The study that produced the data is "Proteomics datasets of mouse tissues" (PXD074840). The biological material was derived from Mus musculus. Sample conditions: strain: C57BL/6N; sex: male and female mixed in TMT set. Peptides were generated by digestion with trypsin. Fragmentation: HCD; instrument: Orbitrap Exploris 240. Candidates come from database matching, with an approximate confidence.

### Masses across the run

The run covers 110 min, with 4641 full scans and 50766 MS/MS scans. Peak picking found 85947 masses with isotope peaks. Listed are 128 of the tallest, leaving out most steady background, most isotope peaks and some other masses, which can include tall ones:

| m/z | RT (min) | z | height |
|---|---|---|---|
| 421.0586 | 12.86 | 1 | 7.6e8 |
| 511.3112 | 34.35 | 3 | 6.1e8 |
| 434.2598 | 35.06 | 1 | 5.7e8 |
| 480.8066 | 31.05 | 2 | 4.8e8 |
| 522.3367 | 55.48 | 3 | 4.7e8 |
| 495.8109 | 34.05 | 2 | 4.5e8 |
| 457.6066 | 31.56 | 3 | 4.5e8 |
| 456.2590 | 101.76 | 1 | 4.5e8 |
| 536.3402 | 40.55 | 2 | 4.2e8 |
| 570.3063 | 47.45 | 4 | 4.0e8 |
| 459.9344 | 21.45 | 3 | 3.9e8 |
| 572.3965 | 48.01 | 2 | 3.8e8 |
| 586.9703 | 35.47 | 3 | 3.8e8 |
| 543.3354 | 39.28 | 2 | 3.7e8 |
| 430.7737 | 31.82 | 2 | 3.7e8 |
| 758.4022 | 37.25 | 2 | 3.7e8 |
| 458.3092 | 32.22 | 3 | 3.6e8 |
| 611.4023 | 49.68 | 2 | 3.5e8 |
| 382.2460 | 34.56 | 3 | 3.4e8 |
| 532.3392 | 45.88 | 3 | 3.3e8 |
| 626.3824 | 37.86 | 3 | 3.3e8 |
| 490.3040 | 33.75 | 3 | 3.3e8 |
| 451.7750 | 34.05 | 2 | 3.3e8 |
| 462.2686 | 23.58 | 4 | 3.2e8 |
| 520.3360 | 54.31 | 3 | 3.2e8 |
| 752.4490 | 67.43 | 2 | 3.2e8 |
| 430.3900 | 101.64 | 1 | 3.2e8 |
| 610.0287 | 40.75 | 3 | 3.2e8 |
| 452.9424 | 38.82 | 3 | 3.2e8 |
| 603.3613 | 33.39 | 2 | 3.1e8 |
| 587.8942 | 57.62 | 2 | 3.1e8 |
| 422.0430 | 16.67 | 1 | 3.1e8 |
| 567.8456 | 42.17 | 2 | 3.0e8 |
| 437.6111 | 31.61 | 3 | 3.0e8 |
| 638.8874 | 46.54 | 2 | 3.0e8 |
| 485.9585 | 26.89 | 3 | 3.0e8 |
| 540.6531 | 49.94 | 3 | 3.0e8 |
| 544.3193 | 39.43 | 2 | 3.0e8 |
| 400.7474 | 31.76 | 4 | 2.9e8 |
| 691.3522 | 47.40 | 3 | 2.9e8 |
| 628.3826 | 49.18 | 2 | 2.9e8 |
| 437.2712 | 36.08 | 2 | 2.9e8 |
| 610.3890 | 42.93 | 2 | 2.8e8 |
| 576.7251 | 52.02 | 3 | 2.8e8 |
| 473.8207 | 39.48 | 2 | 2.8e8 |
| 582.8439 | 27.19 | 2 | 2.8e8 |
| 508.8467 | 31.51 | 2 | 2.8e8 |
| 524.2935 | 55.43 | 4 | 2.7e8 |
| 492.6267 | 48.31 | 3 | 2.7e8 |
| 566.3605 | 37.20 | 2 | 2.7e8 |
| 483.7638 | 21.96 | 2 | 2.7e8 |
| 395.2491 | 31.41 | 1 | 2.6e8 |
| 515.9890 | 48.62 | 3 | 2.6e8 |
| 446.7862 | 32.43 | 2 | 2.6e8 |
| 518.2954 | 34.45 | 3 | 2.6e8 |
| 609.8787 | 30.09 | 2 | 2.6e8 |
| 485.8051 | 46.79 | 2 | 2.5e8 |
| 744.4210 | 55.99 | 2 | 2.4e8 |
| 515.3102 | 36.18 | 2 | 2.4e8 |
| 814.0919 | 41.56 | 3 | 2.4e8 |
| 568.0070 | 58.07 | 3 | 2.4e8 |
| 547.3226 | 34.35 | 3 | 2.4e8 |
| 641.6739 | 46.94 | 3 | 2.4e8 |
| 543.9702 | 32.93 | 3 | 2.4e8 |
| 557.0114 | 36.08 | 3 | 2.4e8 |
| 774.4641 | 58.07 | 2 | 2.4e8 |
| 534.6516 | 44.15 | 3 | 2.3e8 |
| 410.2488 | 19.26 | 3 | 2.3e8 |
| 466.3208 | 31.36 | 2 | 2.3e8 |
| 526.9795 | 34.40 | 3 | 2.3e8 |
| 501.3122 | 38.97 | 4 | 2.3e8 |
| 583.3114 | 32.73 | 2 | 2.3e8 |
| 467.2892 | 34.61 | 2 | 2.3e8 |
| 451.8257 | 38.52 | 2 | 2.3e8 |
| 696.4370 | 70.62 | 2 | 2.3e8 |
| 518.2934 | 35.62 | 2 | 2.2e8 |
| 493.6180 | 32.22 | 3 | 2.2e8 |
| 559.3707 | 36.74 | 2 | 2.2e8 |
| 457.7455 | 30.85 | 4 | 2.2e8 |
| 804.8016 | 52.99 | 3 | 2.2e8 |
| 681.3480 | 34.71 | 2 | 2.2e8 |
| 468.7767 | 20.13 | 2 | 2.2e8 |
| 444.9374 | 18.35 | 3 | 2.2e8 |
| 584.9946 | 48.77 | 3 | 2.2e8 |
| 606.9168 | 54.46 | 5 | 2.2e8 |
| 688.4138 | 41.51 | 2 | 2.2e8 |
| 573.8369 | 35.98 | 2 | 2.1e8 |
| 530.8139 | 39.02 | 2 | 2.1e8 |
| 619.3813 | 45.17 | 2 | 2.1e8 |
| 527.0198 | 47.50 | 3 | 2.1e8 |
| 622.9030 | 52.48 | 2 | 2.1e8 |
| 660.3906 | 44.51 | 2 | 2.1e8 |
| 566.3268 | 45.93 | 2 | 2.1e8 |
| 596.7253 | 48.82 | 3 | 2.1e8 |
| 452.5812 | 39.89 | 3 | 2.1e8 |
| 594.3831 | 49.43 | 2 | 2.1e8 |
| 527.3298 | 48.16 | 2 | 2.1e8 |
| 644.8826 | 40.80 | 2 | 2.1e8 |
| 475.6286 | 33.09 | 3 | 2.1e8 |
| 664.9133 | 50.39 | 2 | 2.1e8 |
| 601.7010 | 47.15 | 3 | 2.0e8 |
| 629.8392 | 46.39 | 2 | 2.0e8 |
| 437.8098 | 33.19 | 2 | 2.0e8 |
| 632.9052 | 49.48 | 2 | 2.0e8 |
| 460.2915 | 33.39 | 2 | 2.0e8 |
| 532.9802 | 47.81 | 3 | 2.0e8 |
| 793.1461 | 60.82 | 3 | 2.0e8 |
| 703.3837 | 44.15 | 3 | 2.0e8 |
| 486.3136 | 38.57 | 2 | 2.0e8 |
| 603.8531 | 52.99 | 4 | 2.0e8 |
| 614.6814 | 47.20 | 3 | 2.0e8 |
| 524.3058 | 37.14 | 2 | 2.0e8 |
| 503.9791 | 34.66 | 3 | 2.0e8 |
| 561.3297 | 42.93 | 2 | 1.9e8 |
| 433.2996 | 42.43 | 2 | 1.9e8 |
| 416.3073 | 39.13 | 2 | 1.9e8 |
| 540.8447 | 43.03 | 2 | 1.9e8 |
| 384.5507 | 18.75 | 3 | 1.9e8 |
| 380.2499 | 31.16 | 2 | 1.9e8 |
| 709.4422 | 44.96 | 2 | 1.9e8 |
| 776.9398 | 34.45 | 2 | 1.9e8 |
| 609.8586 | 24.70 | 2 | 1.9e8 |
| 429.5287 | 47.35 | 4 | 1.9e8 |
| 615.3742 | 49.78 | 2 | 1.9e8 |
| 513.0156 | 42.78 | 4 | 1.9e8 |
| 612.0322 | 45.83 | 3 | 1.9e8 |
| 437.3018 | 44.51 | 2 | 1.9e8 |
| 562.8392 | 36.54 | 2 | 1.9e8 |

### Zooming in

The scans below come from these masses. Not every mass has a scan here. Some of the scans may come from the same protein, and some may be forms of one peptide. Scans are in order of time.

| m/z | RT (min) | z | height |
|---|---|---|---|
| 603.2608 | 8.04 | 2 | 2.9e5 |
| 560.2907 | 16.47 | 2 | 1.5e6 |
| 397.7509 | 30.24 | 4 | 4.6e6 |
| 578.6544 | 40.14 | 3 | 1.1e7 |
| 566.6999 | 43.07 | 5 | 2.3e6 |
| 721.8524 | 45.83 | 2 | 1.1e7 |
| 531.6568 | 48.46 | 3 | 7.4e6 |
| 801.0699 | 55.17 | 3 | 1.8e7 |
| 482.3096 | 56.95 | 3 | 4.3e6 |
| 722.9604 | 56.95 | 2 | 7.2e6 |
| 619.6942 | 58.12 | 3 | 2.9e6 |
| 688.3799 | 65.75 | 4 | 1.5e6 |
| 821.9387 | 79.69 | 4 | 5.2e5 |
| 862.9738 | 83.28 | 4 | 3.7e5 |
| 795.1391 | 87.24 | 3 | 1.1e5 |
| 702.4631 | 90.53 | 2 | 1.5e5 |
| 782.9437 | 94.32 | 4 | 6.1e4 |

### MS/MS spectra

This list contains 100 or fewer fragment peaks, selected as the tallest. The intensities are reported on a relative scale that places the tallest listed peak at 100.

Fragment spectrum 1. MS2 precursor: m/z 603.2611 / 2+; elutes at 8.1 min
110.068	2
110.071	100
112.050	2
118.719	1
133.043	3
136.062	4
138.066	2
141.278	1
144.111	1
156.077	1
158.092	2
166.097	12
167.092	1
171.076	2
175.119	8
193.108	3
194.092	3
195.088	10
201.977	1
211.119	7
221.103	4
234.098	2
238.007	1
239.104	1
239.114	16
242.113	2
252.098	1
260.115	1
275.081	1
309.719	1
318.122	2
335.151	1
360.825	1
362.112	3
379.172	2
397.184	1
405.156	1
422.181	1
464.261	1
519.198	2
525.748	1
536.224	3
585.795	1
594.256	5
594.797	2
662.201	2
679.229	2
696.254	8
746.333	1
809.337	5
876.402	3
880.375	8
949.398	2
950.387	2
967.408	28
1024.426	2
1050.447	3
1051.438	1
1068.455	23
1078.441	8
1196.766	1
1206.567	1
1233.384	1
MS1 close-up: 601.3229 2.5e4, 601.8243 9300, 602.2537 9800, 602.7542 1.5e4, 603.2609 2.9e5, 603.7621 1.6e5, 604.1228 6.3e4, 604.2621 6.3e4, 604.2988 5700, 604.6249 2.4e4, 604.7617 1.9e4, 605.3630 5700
Matched peaks: -
Likeliest peptide: unassigned

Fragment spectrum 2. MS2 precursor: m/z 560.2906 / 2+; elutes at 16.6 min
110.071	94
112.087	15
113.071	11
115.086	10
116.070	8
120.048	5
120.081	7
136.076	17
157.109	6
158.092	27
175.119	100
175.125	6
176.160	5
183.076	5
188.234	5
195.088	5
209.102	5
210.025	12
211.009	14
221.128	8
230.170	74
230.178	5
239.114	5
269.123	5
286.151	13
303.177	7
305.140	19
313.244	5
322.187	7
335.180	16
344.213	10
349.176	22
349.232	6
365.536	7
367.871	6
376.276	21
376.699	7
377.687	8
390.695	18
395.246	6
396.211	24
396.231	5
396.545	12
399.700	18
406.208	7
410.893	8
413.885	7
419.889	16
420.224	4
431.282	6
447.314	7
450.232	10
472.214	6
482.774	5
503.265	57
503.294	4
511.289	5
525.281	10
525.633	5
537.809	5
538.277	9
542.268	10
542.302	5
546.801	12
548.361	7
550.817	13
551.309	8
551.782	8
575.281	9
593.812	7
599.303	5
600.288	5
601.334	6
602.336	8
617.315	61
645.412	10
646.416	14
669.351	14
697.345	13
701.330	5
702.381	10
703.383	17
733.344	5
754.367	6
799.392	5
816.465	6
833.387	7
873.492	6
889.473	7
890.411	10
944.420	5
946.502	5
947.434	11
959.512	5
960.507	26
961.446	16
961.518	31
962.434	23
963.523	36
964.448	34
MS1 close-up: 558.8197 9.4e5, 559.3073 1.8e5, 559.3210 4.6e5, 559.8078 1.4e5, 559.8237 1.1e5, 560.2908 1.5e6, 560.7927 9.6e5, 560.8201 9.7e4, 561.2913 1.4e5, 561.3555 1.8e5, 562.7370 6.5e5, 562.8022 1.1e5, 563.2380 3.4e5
Matched peaks: {"y1+": 175.119, "y2+": 322.187, "y5+": 617.315, "y7+": 833.387, "b3+": 503.265, "b5+": 697.345, "b5++": 349.176, "b6++": 399.700, "y1-H2O+": 157.109, "y1-NH3+": 158.092, "y3-NH3+": 406.208, "y5-H2O+": 599.303, "y5-NH3+": 600.288, "b6-H2O++": 390.695, "a5+": 669.351, "precursor-NH3++": 551.782, "imm(H)": 110.071, "imm(R-NH3)": 112.087, "imm(F)": 120.081, "cleaved tag": 230.170}
Likeliest peptide: (tmt)-GTDGHTFR
Assignment confidence: 90%
Other candidates: none in contention

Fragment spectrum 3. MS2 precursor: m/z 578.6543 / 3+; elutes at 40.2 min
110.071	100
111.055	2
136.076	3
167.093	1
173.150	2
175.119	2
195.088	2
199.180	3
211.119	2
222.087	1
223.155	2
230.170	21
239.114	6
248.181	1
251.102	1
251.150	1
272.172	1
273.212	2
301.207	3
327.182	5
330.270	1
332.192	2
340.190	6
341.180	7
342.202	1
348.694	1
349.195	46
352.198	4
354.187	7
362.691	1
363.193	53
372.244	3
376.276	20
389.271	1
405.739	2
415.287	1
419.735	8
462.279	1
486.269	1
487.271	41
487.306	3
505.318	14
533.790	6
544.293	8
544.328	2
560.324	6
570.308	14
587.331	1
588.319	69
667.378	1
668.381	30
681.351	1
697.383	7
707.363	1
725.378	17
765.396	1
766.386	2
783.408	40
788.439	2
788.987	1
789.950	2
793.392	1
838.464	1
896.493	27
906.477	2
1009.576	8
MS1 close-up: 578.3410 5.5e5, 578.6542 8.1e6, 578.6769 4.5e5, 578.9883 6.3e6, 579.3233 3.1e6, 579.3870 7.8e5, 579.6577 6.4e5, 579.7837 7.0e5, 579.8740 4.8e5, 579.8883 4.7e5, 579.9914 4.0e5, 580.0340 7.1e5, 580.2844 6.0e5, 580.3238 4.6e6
Matched peaks: {"y1+": 376.276, "y2+": 505.318, "y3+": 668.381, "y4+": 783.408, "y5+": 896.493, "y6+": 1009.576, "b1+": 301.207, "b2+": 372.244, "b3+": 487.271, "b4+": 588.319, "b5+": 725.378, "b5++": 363.193, "b6+": 838.464, "b6++": 419.735, "b8++": 533.790, "y2-H2O+": 487.306, "y4-H2O+": 765.396, "y4-NH3+": 766.386, "b4-H2O+": 570.308, "b5-H2O+": 707.363, "b5-H2O++": 354.187, "a1+": 273.212, "a4+": 560.324, "a5+": 697.383, "int TH-CO": 211.119, "int HL-CO": 223.155, "int TH": 239.114, "int HL": 251.150, "int LID": 342.202, "int THL": 352.198, "imm(H)": 110.071, "imm(Y)": 136.076, "cleaved tag": 230.170}
Likeliest peptide: (tmt)-AADTHLIDYEK(tmt)
Assignment confidence: 99%
Other candidates: none in contention

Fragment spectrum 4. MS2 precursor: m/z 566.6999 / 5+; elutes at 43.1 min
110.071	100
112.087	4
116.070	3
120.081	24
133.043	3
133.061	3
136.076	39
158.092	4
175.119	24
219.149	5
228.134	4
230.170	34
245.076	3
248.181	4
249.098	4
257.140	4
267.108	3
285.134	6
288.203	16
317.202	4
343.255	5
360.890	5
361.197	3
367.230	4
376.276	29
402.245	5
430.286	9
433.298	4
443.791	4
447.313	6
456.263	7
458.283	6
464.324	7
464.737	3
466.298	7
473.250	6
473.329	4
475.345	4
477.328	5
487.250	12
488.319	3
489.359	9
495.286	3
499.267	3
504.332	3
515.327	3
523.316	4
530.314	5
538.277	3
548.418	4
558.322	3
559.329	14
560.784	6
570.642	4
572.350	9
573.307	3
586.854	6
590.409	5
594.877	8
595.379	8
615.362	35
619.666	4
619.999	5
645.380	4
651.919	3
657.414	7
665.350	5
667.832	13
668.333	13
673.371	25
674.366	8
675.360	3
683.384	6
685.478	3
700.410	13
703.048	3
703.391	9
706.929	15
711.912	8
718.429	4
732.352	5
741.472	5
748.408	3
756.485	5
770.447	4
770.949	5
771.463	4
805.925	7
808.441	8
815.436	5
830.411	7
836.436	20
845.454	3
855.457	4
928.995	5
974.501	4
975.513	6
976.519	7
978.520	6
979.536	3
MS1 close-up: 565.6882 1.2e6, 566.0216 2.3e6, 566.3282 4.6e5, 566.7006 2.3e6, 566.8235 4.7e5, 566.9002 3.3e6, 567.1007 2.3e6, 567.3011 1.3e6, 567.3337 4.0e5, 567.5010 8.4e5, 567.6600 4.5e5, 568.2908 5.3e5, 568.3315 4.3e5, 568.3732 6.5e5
Matched peaks: {"y1+": 175.119, "y2+": 288.203, "y3+": 402.245, "y4+": 515.327, "y5+": 572.350, "y6+": 700.410, "y7+": 815.436, "y8++": 586.854, "y9++": 615.362, "y10+++": 456.263, "y11++": 748.408, "y12++": 805.925, "y13++": 855.457, "y13+++": 570.642, "y14++": 928.995, "y14+++": 619.666, "y15+++": 665.350, "b1+": 317.202, "b2+": 430.286, "b3+": 559.329, "b4+": 673.371, "b5+": 836.436, "b6++": 487.250, "b7++": 560.784, "b9++": 667.832, "b10++": 732.352, "y1-NH3+": 158.092, "y6-NH3+": 683.384, "a4+": 645.380, "a5+": 808.441, "int IN": 228.134, "int DE": 245.076, "int EH-H2O": 249.098, "int HF-CO": 257.140, "int EH": 267.108, "int HF": 285.134, "int GK(tmt)D": 530.314, "imm(H)": 110.071, "imm(R-NH3)": 112.087, "imm(F)": 120.081, "imm(Y)": 136.076, "cleaved tag": 230.170, "y14+++ M+1": 619.999, "b9++ M+1": 668.333}
Likeliest peptide: (tmt)-SLENYHFVDEHGK(tmt)DQGINIR
Assignment confidence: 99%
Other candidates: none in contention

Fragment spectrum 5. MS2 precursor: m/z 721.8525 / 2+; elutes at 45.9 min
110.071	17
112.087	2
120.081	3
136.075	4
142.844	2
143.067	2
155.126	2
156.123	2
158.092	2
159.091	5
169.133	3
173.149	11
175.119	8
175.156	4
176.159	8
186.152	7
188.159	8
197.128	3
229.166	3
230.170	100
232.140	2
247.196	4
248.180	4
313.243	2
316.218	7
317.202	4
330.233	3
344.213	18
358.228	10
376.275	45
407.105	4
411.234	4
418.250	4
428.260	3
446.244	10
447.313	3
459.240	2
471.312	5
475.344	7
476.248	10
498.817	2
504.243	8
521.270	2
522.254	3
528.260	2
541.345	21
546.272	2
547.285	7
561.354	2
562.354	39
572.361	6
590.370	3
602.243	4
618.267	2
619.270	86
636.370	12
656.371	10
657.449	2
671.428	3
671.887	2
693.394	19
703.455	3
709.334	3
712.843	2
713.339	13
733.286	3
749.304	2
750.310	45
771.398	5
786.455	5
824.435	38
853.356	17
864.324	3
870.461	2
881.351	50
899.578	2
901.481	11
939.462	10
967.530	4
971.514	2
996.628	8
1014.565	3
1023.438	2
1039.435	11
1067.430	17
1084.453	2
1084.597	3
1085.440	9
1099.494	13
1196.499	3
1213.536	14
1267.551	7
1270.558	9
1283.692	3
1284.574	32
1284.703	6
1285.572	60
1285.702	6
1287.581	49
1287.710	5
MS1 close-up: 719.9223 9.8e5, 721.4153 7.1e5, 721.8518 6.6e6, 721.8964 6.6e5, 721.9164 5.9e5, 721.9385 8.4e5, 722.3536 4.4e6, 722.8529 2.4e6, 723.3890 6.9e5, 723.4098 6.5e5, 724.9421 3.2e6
Matched peaks: {"y1+": 376.275, "y2+": 562.354, "y3+": 693.394, "y4+": 824.435, "y5+": 939.462, "y6+": 1099.494, "b1+": 344.213, "b2+": 504.243, "b3+": 619.270, "b4+": 750.310, "b5+": 881.351, "b6+": 1067.430, "b3-NH3+": 602.243, "b4-NH3+": 733.286, "b5-NH3+": 864.324, "a1+": 316.218, "a2+": 476.248, "a5+": 853.356, "a6+": 1039.435, "precursor-H2O++": 712.843, "precursor-NH3++": 713.339, "int C(cam)DM": 407.105, "imm(W)": 159.091, "cleaved tag": 230.170}
Likeliest peptide: (tmt)-NC(cam)DMMWK(tmt)
Assignment confidence: 99%
Other candidates: none in contention

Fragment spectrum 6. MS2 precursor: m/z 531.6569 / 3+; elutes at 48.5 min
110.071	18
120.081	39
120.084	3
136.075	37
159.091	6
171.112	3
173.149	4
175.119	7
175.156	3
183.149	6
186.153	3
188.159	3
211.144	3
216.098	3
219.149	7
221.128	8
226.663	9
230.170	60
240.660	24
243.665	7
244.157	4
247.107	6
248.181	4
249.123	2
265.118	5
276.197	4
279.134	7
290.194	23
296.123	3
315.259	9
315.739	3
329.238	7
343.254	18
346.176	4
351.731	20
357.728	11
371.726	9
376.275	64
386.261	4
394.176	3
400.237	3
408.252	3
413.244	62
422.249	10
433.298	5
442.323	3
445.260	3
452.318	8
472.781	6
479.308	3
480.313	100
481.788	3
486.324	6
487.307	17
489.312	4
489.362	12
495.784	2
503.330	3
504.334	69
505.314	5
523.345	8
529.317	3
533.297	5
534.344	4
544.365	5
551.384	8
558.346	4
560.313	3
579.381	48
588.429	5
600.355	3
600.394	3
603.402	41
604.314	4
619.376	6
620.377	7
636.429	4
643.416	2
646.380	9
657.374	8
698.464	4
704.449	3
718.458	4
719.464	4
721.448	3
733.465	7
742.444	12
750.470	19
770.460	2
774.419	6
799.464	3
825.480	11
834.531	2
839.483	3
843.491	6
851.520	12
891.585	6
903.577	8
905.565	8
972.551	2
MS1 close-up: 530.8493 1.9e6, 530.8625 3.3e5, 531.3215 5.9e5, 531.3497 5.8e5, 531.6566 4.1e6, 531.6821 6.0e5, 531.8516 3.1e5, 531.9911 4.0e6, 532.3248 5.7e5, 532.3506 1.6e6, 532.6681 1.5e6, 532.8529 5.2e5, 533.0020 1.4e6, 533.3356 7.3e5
Matched peaks: {"y1+": 376.275, "y2+": 504.334, "y3+": 603.402, "y4+": 750.470, "y5+": 851.520, "b1+": 343.254, "b2+": 480.313, "b2++": 240.660, "b3+": 579.381, "b3++": 290.194, "b4+": 742.444, "b4++": 371.726, "b5+": 843.491, "b5++": 422.249, "b6++": 495.784, "y2-H2O+": 486.324, "y2-NH3+": 487.307, "y2-NH3++": 244.157, "b5-H2O+": 825.480, "b5-H2O++": 413.244, "b6-H2O+": 972.551, "a1+": 315.259, "a2+": 452.318, "a3+": 551.384, "int TF-CO": 221.128, "int YT-H2O": 247.107, "int TF": 249.123, "int YT": 265.118, "imm(H)": 110.071, "imm(F)": 120.081, "imm(Y)": 136.075, "cleaved tag": 230.170}
Likeliest peptide: (tmt)-IHVYTFVQK(tmt)
Assignment confidence: 99%
Other candidates: none in contention

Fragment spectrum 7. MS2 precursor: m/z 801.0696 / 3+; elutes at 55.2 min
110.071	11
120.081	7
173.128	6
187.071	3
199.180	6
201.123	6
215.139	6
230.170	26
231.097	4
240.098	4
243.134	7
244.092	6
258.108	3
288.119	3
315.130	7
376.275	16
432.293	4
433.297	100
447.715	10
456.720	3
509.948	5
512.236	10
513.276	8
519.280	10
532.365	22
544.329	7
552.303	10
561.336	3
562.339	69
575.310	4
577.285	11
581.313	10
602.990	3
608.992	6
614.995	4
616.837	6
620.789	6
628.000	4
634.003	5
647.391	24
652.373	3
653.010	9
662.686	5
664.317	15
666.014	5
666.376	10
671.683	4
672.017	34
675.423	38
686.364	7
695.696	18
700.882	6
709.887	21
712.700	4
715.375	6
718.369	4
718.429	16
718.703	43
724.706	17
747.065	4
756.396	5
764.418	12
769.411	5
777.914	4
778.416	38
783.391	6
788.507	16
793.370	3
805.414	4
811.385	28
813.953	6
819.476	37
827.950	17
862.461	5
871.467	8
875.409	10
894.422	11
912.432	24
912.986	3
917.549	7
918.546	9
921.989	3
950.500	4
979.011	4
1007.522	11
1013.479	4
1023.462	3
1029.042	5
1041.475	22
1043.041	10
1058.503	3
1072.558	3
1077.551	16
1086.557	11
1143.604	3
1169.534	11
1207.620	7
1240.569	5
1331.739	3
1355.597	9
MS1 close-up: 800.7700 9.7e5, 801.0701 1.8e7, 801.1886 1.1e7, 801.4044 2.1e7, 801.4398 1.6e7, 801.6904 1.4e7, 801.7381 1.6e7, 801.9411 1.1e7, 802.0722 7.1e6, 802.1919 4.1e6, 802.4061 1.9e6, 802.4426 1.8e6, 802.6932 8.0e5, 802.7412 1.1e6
Matched peaks: {"y1+": 376.275, "y2+": 433.297, "y3+": 532.365, "y4+": 647.391, "y5+": 718.429, "y6+": 819.476, "y7+": 918.546, "y9++": 581.313, "y10++": 616.837, "b3+": 577.285, "b4+": 664.317, "b5+": 811.385, "b6+": 912.432, "b7+": 1041.475, "b8+": 1169.534, "b9+": 1240.569, "b10+": 1355.597, "b5-H2O+": 793.370, "b6-H2O+": 894.422, "b7-H2O+": 1023.462, "a5+": 783.391, "a7+": 1013.479, "int TAD": 288.119, "int QAD": 315.130, "imm(F)": 120.081, "cleaved tag": 230.170}
Likeliest peptide: (tmt)-MTDSFTEQADQVTADVGK(tmt)
Assignment confidence: 99%
Other candidates: none in contention
Probable second peptide in the scan: (tmt)-WNTEDK(tmt)VSHVSTGGGASLELLEGK(tmt) (4+, m/z 801.19): y3+ 562.339, y4+ 675.423, y5+ 788.507, b5+ 875.409, y6+ 917.549, b7+ 1331.739

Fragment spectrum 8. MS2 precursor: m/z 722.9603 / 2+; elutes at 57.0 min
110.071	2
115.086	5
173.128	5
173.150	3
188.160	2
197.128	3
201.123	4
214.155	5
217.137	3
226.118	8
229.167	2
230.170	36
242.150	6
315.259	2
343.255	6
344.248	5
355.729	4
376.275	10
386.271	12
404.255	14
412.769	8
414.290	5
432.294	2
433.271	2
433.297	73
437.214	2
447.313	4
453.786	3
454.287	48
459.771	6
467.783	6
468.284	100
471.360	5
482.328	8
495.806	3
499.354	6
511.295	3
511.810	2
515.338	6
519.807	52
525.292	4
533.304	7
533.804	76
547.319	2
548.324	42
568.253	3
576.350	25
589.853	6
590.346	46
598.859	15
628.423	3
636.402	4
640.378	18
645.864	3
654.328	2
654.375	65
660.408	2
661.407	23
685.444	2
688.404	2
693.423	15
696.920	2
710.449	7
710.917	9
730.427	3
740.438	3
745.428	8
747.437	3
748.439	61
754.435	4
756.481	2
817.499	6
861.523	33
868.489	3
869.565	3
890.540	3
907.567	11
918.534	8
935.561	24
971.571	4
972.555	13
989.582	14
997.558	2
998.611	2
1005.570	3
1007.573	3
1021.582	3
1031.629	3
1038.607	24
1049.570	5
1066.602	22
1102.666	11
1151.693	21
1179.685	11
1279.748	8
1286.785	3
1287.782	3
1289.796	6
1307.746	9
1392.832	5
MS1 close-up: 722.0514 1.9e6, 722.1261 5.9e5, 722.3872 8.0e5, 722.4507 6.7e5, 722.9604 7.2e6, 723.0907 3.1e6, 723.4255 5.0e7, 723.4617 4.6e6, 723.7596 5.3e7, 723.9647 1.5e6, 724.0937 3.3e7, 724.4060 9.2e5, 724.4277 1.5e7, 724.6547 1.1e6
Matched peaks: {"y1+": 376.275, "y2+": 447.313, "y3+": 576.350, "y6+": 817.499, "y8+": 1031.629, "y9+": 1102.666, "b1+": 343.255, "b2+": 414.290, "b3+": 515.338, "b4+": 628.423, "b5+": 685.444, "b6+": 756.481, "b7+": 869.565, "b8+": 998.611, "a1+": 315.259, "cleaved tag": 230.170}
Likeliest peptide: (tmt)-LATLGALEAK(tmt)
Assignment confidence: 90%
Other candidates: none in contention

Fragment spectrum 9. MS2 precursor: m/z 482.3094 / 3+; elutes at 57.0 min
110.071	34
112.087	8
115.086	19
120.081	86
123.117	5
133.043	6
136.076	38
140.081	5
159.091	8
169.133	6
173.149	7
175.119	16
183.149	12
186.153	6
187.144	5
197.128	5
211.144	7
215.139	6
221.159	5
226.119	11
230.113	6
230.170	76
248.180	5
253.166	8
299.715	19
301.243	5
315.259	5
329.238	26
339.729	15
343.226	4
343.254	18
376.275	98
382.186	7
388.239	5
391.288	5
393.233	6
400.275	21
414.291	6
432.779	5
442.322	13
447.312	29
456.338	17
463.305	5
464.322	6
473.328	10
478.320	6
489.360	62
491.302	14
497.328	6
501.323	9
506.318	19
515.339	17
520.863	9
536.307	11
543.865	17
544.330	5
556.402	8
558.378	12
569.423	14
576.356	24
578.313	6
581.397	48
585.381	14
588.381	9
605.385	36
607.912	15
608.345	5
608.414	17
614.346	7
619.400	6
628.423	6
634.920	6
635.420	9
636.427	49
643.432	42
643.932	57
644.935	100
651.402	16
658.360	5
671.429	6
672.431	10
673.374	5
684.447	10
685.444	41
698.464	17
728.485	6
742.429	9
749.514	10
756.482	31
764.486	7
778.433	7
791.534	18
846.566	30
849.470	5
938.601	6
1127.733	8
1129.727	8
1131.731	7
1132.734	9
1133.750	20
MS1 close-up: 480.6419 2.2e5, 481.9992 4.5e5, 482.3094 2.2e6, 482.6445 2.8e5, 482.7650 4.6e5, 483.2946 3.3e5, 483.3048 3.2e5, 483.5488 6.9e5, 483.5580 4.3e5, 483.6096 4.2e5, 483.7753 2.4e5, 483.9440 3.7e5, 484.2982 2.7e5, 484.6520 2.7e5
Same neutral mass as scan 8, in a different charge state and at about the same time. Recurring here: that scan's b2+, b3+, b4+, b5+, b6+, y1+, y2+ and y3+.
Matched peaks: {"y1+": 376.275, "y2+": 447.312, "y3+": 576.356, "b1+": 343.254, "b2+": 414.291, "b3+": 515.339, "b4+": 628.423, "b5+": 685.444, "b6+": 756.482, "y4-H2O+": 671.429, "b3-H2O+": 497.328, "a1+": 315.259, "a6+": 728.485, "cleaved tag": 230.170}
Likeliest peptide: (tmt)-LATLGALEAK(tmt)
Assignment confidence: 99%
Other candidates: none in contention

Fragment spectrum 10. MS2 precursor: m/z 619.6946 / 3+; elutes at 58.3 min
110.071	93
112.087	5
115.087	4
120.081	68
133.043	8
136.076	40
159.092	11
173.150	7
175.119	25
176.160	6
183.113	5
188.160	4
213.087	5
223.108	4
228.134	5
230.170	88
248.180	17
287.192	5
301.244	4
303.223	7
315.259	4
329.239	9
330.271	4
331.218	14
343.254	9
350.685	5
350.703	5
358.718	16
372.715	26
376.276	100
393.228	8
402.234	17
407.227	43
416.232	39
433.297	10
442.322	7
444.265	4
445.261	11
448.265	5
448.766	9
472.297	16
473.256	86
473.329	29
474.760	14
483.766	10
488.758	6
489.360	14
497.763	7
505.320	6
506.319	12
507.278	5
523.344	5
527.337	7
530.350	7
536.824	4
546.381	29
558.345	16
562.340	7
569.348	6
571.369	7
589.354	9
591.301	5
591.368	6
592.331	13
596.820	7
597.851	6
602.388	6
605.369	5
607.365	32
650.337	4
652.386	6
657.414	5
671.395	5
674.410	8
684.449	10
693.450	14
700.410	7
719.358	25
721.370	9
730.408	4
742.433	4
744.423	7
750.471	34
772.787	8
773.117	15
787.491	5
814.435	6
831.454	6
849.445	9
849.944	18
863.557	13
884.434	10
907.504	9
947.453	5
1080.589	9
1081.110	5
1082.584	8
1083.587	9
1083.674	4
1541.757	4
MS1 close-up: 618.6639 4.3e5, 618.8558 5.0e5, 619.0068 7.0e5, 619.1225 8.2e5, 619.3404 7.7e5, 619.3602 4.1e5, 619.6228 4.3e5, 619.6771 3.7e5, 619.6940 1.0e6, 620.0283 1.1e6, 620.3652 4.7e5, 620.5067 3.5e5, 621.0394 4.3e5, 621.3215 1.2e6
Matched peaks: {"y1+": 376.276, "y2+": 489.360, "y3+": 546.381, "y4+": 693.450, "y5+": 750.471, "y6+": 863.557, "b1+": 343.254, "b2+": 506.319, "b3+": 607.365, "b4+": 744.423, "b4++": 372.715, "b5+": 831.454, "b5++": 416.232, "b6++": 497.763, "b3-H2O+": 589.354, "b5-H2O++": 407.227, "b6-H2O++": 488.758, "a1+": 315.259, "imm(H)": 110.071, "imm(F)": 120.081, "imm(Y)": 136.076, "cleaved tag": 230.170}
Likeliest peptide: (tmt)-LYTHSYLGFGLK(tmt)
Assignment confidence: 99%
Other candidates: none in contention

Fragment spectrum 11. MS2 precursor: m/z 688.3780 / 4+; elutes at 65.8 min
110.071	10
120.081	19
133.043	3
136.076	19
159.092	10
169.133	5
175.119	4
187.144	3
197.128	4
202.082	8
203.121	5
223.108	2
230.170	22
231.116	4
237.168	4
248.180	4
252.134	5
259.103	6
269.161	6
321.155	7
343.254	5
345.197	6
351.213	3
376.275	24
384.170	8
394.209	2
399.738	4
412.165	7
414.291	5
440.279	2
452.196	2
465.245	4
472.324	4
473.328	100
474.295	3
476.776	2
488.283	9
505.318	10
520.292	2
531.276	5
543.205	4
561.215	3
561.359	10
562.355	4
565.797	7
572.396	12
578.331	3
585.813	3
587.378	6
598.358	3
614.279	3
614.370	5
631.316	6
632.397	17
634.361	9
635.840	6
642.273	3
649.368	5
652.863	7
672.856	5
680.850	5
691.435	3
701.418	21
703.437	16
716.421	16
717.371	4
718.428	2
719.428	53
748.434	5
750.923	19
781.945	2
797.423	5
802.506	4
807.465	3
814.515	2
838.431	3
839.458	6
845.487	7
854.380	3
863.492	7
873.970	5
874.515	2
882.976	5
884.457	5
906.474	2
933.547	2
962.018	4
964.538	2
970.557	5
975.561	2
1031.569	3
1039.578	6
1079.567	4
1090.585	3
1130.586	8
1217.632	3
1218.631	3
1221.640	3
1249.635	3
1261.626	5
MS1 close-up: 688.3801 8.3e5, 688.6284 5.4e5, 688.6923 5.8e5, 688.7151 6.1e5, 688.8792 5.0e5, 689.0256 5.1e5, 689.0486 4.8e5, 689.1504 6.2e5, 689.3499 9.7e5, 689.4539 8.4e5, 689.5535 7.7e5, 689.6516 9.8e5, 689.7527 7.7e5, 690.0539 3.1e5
Matched peaks: {"y1+": 376.275, "y5+": 874.515, "y6+": 975.561, "y6++": 488.283, "y7+": 1090.585, "y9++": 652.863, "y11++": 750.923, "y12++": 807.465, "b2+": 202.082, "b3+": 259.103, "b10+": 854.380, "cleaved tag": 230.170}
Likeliest peptide: NSGMPPGAAAIAVLPVTLDTPMNRK(tmt)
Assignment confidence: 90%
Other candidates: none in contention

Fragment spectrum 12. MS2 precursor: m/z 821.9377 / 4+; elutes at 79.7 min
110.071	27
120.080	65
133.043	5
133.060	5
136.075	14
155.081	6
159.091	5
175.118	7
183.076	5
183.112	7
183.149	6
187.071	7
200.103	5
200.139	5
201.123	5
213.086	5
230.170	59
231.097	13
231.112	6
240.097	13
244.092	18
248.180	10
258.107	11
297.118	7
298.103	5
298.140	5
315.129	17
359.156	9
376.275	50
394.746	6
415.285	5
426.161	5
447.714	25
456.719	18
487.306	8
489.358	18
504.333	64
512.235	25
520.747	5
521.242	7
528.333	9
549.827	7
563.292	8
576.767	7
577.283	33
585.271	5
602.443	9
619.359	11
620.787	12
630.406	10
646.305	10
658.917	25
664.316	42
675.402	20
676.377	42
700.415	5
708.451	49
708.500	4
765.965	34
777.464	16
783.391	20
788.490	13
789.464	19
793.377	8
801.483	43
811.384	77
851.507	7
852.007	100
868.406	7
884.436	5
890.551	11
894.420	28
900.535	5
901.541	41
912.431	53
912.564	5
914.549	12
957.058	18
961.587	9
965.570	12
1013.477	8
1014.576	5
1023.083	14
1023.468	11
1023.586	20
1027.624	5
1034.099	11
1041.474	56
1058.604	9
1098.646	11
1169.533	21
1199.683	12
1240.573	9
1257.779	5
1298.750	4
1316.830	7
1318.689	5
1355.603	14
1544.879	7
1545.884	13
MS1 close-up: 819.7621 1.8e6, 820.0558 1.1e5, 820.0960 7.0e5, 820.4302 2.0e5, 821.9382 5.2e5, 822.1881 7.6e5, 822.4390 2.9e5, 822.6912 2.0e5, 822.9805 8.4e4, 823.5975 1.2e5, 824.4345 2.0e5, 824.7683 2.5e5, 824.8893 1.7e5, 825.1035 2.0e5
Compared with scan 7, the neutral mass is about 883.53 Da heavier. The peaks in common include that scan's b4+, b5+, b6+, b7+, b8+, b9+, b10+ and y1+. Moved by the same mass, divided by the ion's charge: that scan's y2+ to 1316.830 (y8+ here), y9++ to 1023.083 (y15++ here), y10++ to 1058.604 (y16++ here).
Matched peaks: {"y1+": 376.275, "y2+": 504.333, "y3+": 619.359, "y4+": 676.377, "y5+": 789.464, "y7++": 630.406, "y8+": 1316.830, "y8++": 658.917, "y9++": 708.451, "y10++": 765.965, "y11++": 801.483, "y12++": 852.007, "y13++": 901.541, "y14++": 965.570, "y15++": 1023.083, "y16++": 1058.604, "b3+": 577.283, "b4+": 664.316, "b5+": 811.384, "b6+": 912.431, "b7+": 1041.474, "b8+": 1169.533, "b9+": 1240.573, "b10+": 1355.603, "y2-NH3+": 487.306, "y14-NH3++": 957.058, "y15-NH3++": 1014.576, "b4-H2O+": 646.305, "b5-H2O+": 793.377, "b6-H2O+": 894.420, "b7-H2O+": 1023.468, "a5+": 783.391, "a6+": 884.436, "a7+": 1013.477, "int VT-H2O": 183.112, "int AD": 187.071, "int QA": 200.103, "int VT": 201.123, "int TE-H2O": 213.086, "int TE": 231.097, "int EQ-H2O": 240.097, "int DQ": 244.092, "int EQ": 258.107, "int QAD": 315.129, "int TEQ": 359.156, "int GK(tmt)": 415.285, "imm(F)": 120.080, "cleaved tag": 230.170, "y15++ M+1": 1023.586}
Likeliest peptide: (tmt)-MTDSFTEQADQVTADVGK(tmt)LLGDQK(tmt)
Assignment confidence: 99%
Other candidates: none in contention

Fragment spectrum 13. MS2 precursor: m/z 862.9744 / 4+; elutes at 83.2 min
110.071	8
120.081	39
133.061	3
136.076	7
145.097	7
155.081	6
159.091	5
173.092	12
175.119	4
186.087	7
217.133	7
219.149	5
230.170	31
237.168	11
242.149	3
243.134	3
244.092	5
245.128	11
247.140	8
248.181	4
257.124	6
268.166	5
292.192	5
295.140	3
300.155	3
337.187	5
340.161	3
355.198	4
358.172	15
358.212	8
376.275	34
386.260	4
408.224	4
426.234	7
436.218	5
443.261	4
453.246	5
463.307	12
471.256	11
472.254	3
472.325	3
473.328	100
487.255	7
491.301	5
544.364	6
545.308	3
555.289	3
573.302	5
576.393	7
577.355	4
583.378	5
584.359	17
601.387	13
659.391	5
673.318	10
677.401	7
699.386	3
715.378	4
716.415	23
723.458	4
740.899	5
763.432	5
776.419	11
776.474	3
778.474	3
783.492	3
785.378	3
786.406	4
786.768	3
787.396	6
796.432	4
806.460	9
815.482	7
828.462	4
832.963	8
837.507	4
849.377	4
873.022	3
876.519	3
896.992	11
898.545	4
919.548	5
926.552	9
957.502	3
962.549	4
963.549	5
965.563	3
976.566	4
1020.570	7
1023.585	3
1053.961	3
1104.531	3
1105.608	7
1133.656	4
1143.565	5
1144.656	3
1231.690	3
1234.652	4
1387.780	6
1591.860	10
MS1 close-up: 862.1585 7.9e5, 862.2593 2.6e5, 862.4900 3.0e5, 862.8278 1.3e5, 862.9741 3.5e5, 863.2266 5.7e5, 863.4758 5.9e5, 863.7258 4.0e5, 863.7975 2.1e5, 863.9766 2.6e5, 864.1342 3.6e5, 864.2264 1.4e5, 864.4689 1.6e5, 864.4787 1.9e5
Matched peaks: {"y1+": 376.275, "y2+": 473.328, "y2++": 237.168, "y3+": 601.387, "y4+": 716.415, "y5+": 815.482, "y6+": 962.549, "y11+": 1387.780, "y12++": 873.022, "y15++": 1023.585, "b2+": 173.092, "b4+": 358.172, "b5+": 471.256, "b7+": 715.378, "b8+": 828.462, "b9+": 957.502, "b11+": 1143.565, "y3-H2O+": 583.378, "y3-NH3+": 584.359, "y4-NH3+": 699.386, "y17-H2O++": 1144.656, "b2-H2O+": 155.081, "b4-H2O+": 340.161, "b5-H2O+": 453.246, "a2+": 145.097, "a5+": 443.261, "int GQ": 186.087, "int PF-CO": 217.133, "int QL": 242.149, "int LE": 243.134, "int DQ": 244.092, "int PF": 245.128, "int AGQ": 257.124, "int PGL": 268.166, "int LEG": 300.155, "int PGLS": 355.198, "int LPF": 358.212, "int PGLSA": 426.234, "int PFLE": 487.255, "int SVK(tmt)": 544.364, "int PGLSAF": 573.302, "int DSVK(tmt)": 659.391, "int PFLEGE": 673.318, "imm(F)": 120.081, "cleaved tag": 230.170}
Likeliest peptide: TAGQLPFLEGEIFDSVK(tmt)PGLSAFVDQPK(tmt)
Assignment confidence: 99%
Other candidates: none in contention

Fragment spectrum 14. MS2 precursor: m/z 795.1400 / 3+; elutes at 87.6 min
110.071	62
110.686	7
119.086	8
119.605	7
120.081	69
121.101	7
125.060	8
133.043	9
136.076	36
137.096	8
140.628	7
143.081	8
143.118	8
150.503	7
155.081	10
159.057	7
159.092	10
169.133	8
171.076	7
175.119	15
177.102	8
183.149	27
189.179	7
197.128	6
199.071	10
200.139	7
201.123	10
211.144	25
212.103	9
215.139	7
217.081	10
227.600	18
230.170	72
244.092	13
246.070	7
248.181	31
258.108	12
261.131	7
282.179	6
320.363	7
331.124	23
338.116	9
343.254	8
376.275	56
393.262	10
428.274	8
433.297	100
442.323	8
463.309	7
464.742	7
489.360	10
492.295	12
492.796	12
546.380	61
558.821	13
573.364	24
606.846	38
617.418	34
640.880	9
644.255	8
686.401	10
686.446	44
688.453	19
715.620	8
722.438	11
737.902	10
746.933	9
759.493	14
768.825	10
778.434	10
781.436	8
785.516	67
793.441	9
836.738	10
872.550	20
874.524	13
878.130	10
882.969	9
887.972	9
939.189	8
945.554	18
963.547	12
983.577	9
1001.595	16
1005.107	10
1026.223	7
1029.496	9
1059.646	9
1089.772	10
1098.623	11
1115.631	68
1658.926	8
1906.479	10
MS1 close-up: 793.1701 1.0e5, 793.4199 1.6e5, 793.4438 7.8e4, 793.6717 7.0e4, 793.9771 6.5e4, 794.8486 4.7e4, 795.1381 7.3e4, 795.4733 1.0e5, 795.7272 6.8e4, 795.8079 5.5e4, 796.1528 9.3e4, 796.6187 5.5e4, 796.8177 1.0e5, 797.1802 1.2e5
Matched peaks: {"y1+": 376.275, "y2+": 433.297, "y3+": 546.380, "y4+": 617.418, "y5+": 688.453, "y6+": 759.493, "y7+": 874.524, "y8+": 945.554, "b1+": 343.254, "b2+": 442.323, "b3+": 573.364, "b4+": 686.446, "b5+": 785.516, "b6+": 872.550, "b7+": 1001.595, "b8+": 1115.631, "b7-H2O+": 983.577, "int ADA": 258.108, "int SEN": 331.124, "cleaved tag": 230.170}
Likeliest peptide: (tmt)-IVMLVSENPLLADAAALGK(tmt)
Assignment confidence: 99%
Other candidates: none in contention

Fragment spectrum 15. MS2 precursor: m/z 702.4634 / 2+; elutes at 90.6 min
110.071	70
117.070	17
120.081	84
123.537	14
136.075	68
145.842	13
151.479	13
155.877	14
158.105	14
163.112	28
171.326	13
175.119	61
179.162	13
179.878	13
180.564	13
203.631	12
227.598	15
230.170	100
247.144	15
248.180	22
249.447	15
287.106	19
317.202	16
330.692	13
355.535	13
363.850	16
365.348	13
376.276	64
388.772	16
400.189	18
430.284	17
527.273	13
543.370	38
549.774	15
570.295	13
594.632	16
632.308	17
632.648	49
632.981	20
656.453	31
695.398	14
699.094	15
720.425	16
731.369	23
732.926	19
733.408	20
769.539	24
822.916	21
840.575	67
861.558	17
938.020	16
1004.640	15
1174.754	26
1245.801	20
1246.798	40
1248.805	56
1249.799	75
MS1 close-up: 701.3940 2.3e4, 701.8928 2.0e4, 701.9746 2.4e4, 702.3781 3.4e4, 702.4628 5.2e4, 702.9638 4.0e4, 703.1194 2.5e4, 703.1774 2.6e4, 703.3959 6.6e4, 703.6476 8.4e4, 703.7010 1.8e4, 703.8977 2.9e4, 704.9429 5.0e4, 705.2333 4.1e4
Matched peaks: {"y1+": 175.119, "y7+": 861.558, "b1+": 317.202, "b2+": 430.284, "b3+": 543.370, "b4+": 656.453, "b5+": 769.539, "b6+": 840.575, "imm(Y)": 136.075, "cleaved tag": 230.170}
Likeliest peptide: (tmt)-SLLLLAYLIR
Assignment confidence: 99%
Other candidates: none in contention

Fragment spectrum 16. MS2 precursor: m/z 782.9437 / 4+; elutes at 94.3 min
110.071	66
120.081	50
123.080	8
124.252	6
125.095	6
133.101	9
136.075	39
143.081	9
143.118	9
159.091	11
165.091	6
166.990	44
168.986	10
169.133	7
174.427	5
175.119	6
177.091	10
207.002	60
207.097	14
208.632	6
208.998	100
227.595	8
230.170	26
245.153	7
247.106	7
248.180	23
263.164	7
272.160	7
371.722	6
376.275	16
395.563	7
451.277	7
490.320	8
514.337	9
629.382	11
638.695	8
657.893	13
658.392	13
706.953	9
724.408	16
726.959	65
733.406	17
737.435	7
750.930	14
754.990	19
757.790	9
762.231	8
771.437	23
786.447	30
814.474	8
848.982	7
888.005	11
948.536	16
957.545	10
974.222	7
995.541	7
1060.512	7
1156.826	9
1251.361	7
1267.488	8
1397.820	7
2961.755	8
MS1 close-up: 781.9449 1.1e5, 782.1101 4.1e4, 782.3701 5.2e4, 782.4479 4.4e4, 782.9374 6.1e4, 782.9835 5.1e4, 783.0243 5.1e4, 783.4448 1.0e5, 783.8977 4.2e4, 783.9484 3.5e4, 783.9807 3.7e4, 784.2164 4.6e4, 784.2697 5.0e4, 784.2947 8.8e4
Matched peaks: {"y2+": 207.097, "b5++": 514.337, "b7++": 629.382, "b8++": 657.893, "b9++": 750.930, "b10++": 786.447, "b14++": 957.545, "b16+++": 733.406, "b14-H2O++": 948.536, "int GIT": 272.160, "imm(H)": 110.071, "imm(F)": 120.081, "imm(W)": 159.091, "cleaved tag": 230.170, "b8++ M+1": 658.392}
Likeliest peptide: (tmt)-K(tmt)VNNIETGWALGATFHLLQSLGITS
Assignment confidence: 90%
Other candidates: none in contention

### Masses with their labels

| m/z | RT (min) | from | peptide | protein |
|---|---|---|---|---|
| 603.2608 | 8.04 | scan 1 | not assigned | - |
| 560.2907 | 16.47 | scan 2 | (tmt)-GTDGHTFR | Entpd5 |
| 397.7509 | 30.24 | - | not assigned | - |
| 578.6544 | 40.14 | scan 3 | (tmt)-AADTHLIDYEK(tmt) | Entpd5 |
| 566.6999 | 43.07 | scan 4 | (tmt)-SLENYHFVDEHGK(tmt)DQGINIR | Clint1 |
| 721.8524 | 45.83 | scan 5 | (tmt)-NC(cam)DMMWK(tmt) | Qdpr |
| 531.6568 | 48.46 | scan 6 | (tmt)-IHVYTFVQK(tmt) | Entpd5 |
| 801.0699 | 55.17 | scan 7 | (tmt)-MTDSFTEQADQVTADVGK(tmt) | Qdpr |
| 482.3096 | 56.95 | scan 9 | (tmt)-LATLGALEAK(tmt) | Entpd5 |
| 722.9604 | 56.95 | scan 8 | (tmt)-LATLGALEAK(tmt) | Entpd5 |
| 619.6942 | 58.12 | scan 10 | (tmt)-LYTHSYLGFGLK(tmt) | Entpd5 |
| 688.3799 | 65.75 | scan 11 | NSGMPPGAAAIAVLPVTLDTPMNRK(tmt) | Qdpr |
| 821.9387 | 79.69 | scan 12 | (tmt)-MTDSFTEQADQVTADVGK(tmt)LLGDQK(tmt) | Qdpr |
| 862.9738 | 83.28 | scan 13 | TAGQLPFLEGEIFDSVK(tmt)PGLSAFVDQPK(tmt) | Entpd5 |
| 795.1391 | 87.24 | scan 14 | (tmt)-IVMLVSENPLLADAAALGK(tmt) | Ankmy2 |
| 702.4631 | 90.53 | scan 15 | (tmt)-SLLLLAYLIR | Clint1 |
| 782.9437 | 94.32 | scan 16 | (tmt)-K(tmt)VNNIETGWALGATFHLLQSLGITS | Entpd5 |

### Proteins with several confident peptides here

- Scans 2, 3, 6, 8, 9, 10, 13 and 16: 7 peptides of Ectonucleoside triphosphate diphosphohydrolase 5 (Entpd5, Q9WUZ9). These scans cover residues 61-97, 236-247, 251-268, 335-345 and 403-427 of its 427 residues.
- Scans 4 and 15: 2 peptides of Clathrin interactor 1 (Clint1, Q99KN9). These scans cover residues 90-99 and 118-137 of its 631 residues.
- Scans 5, 7, 11 and 12: 4 peptides of Dihydropteridine reductase (Qdpr, Q8BVI4). These scans cover residues 53-76, 100-106 and 165-189 of its 241 residues.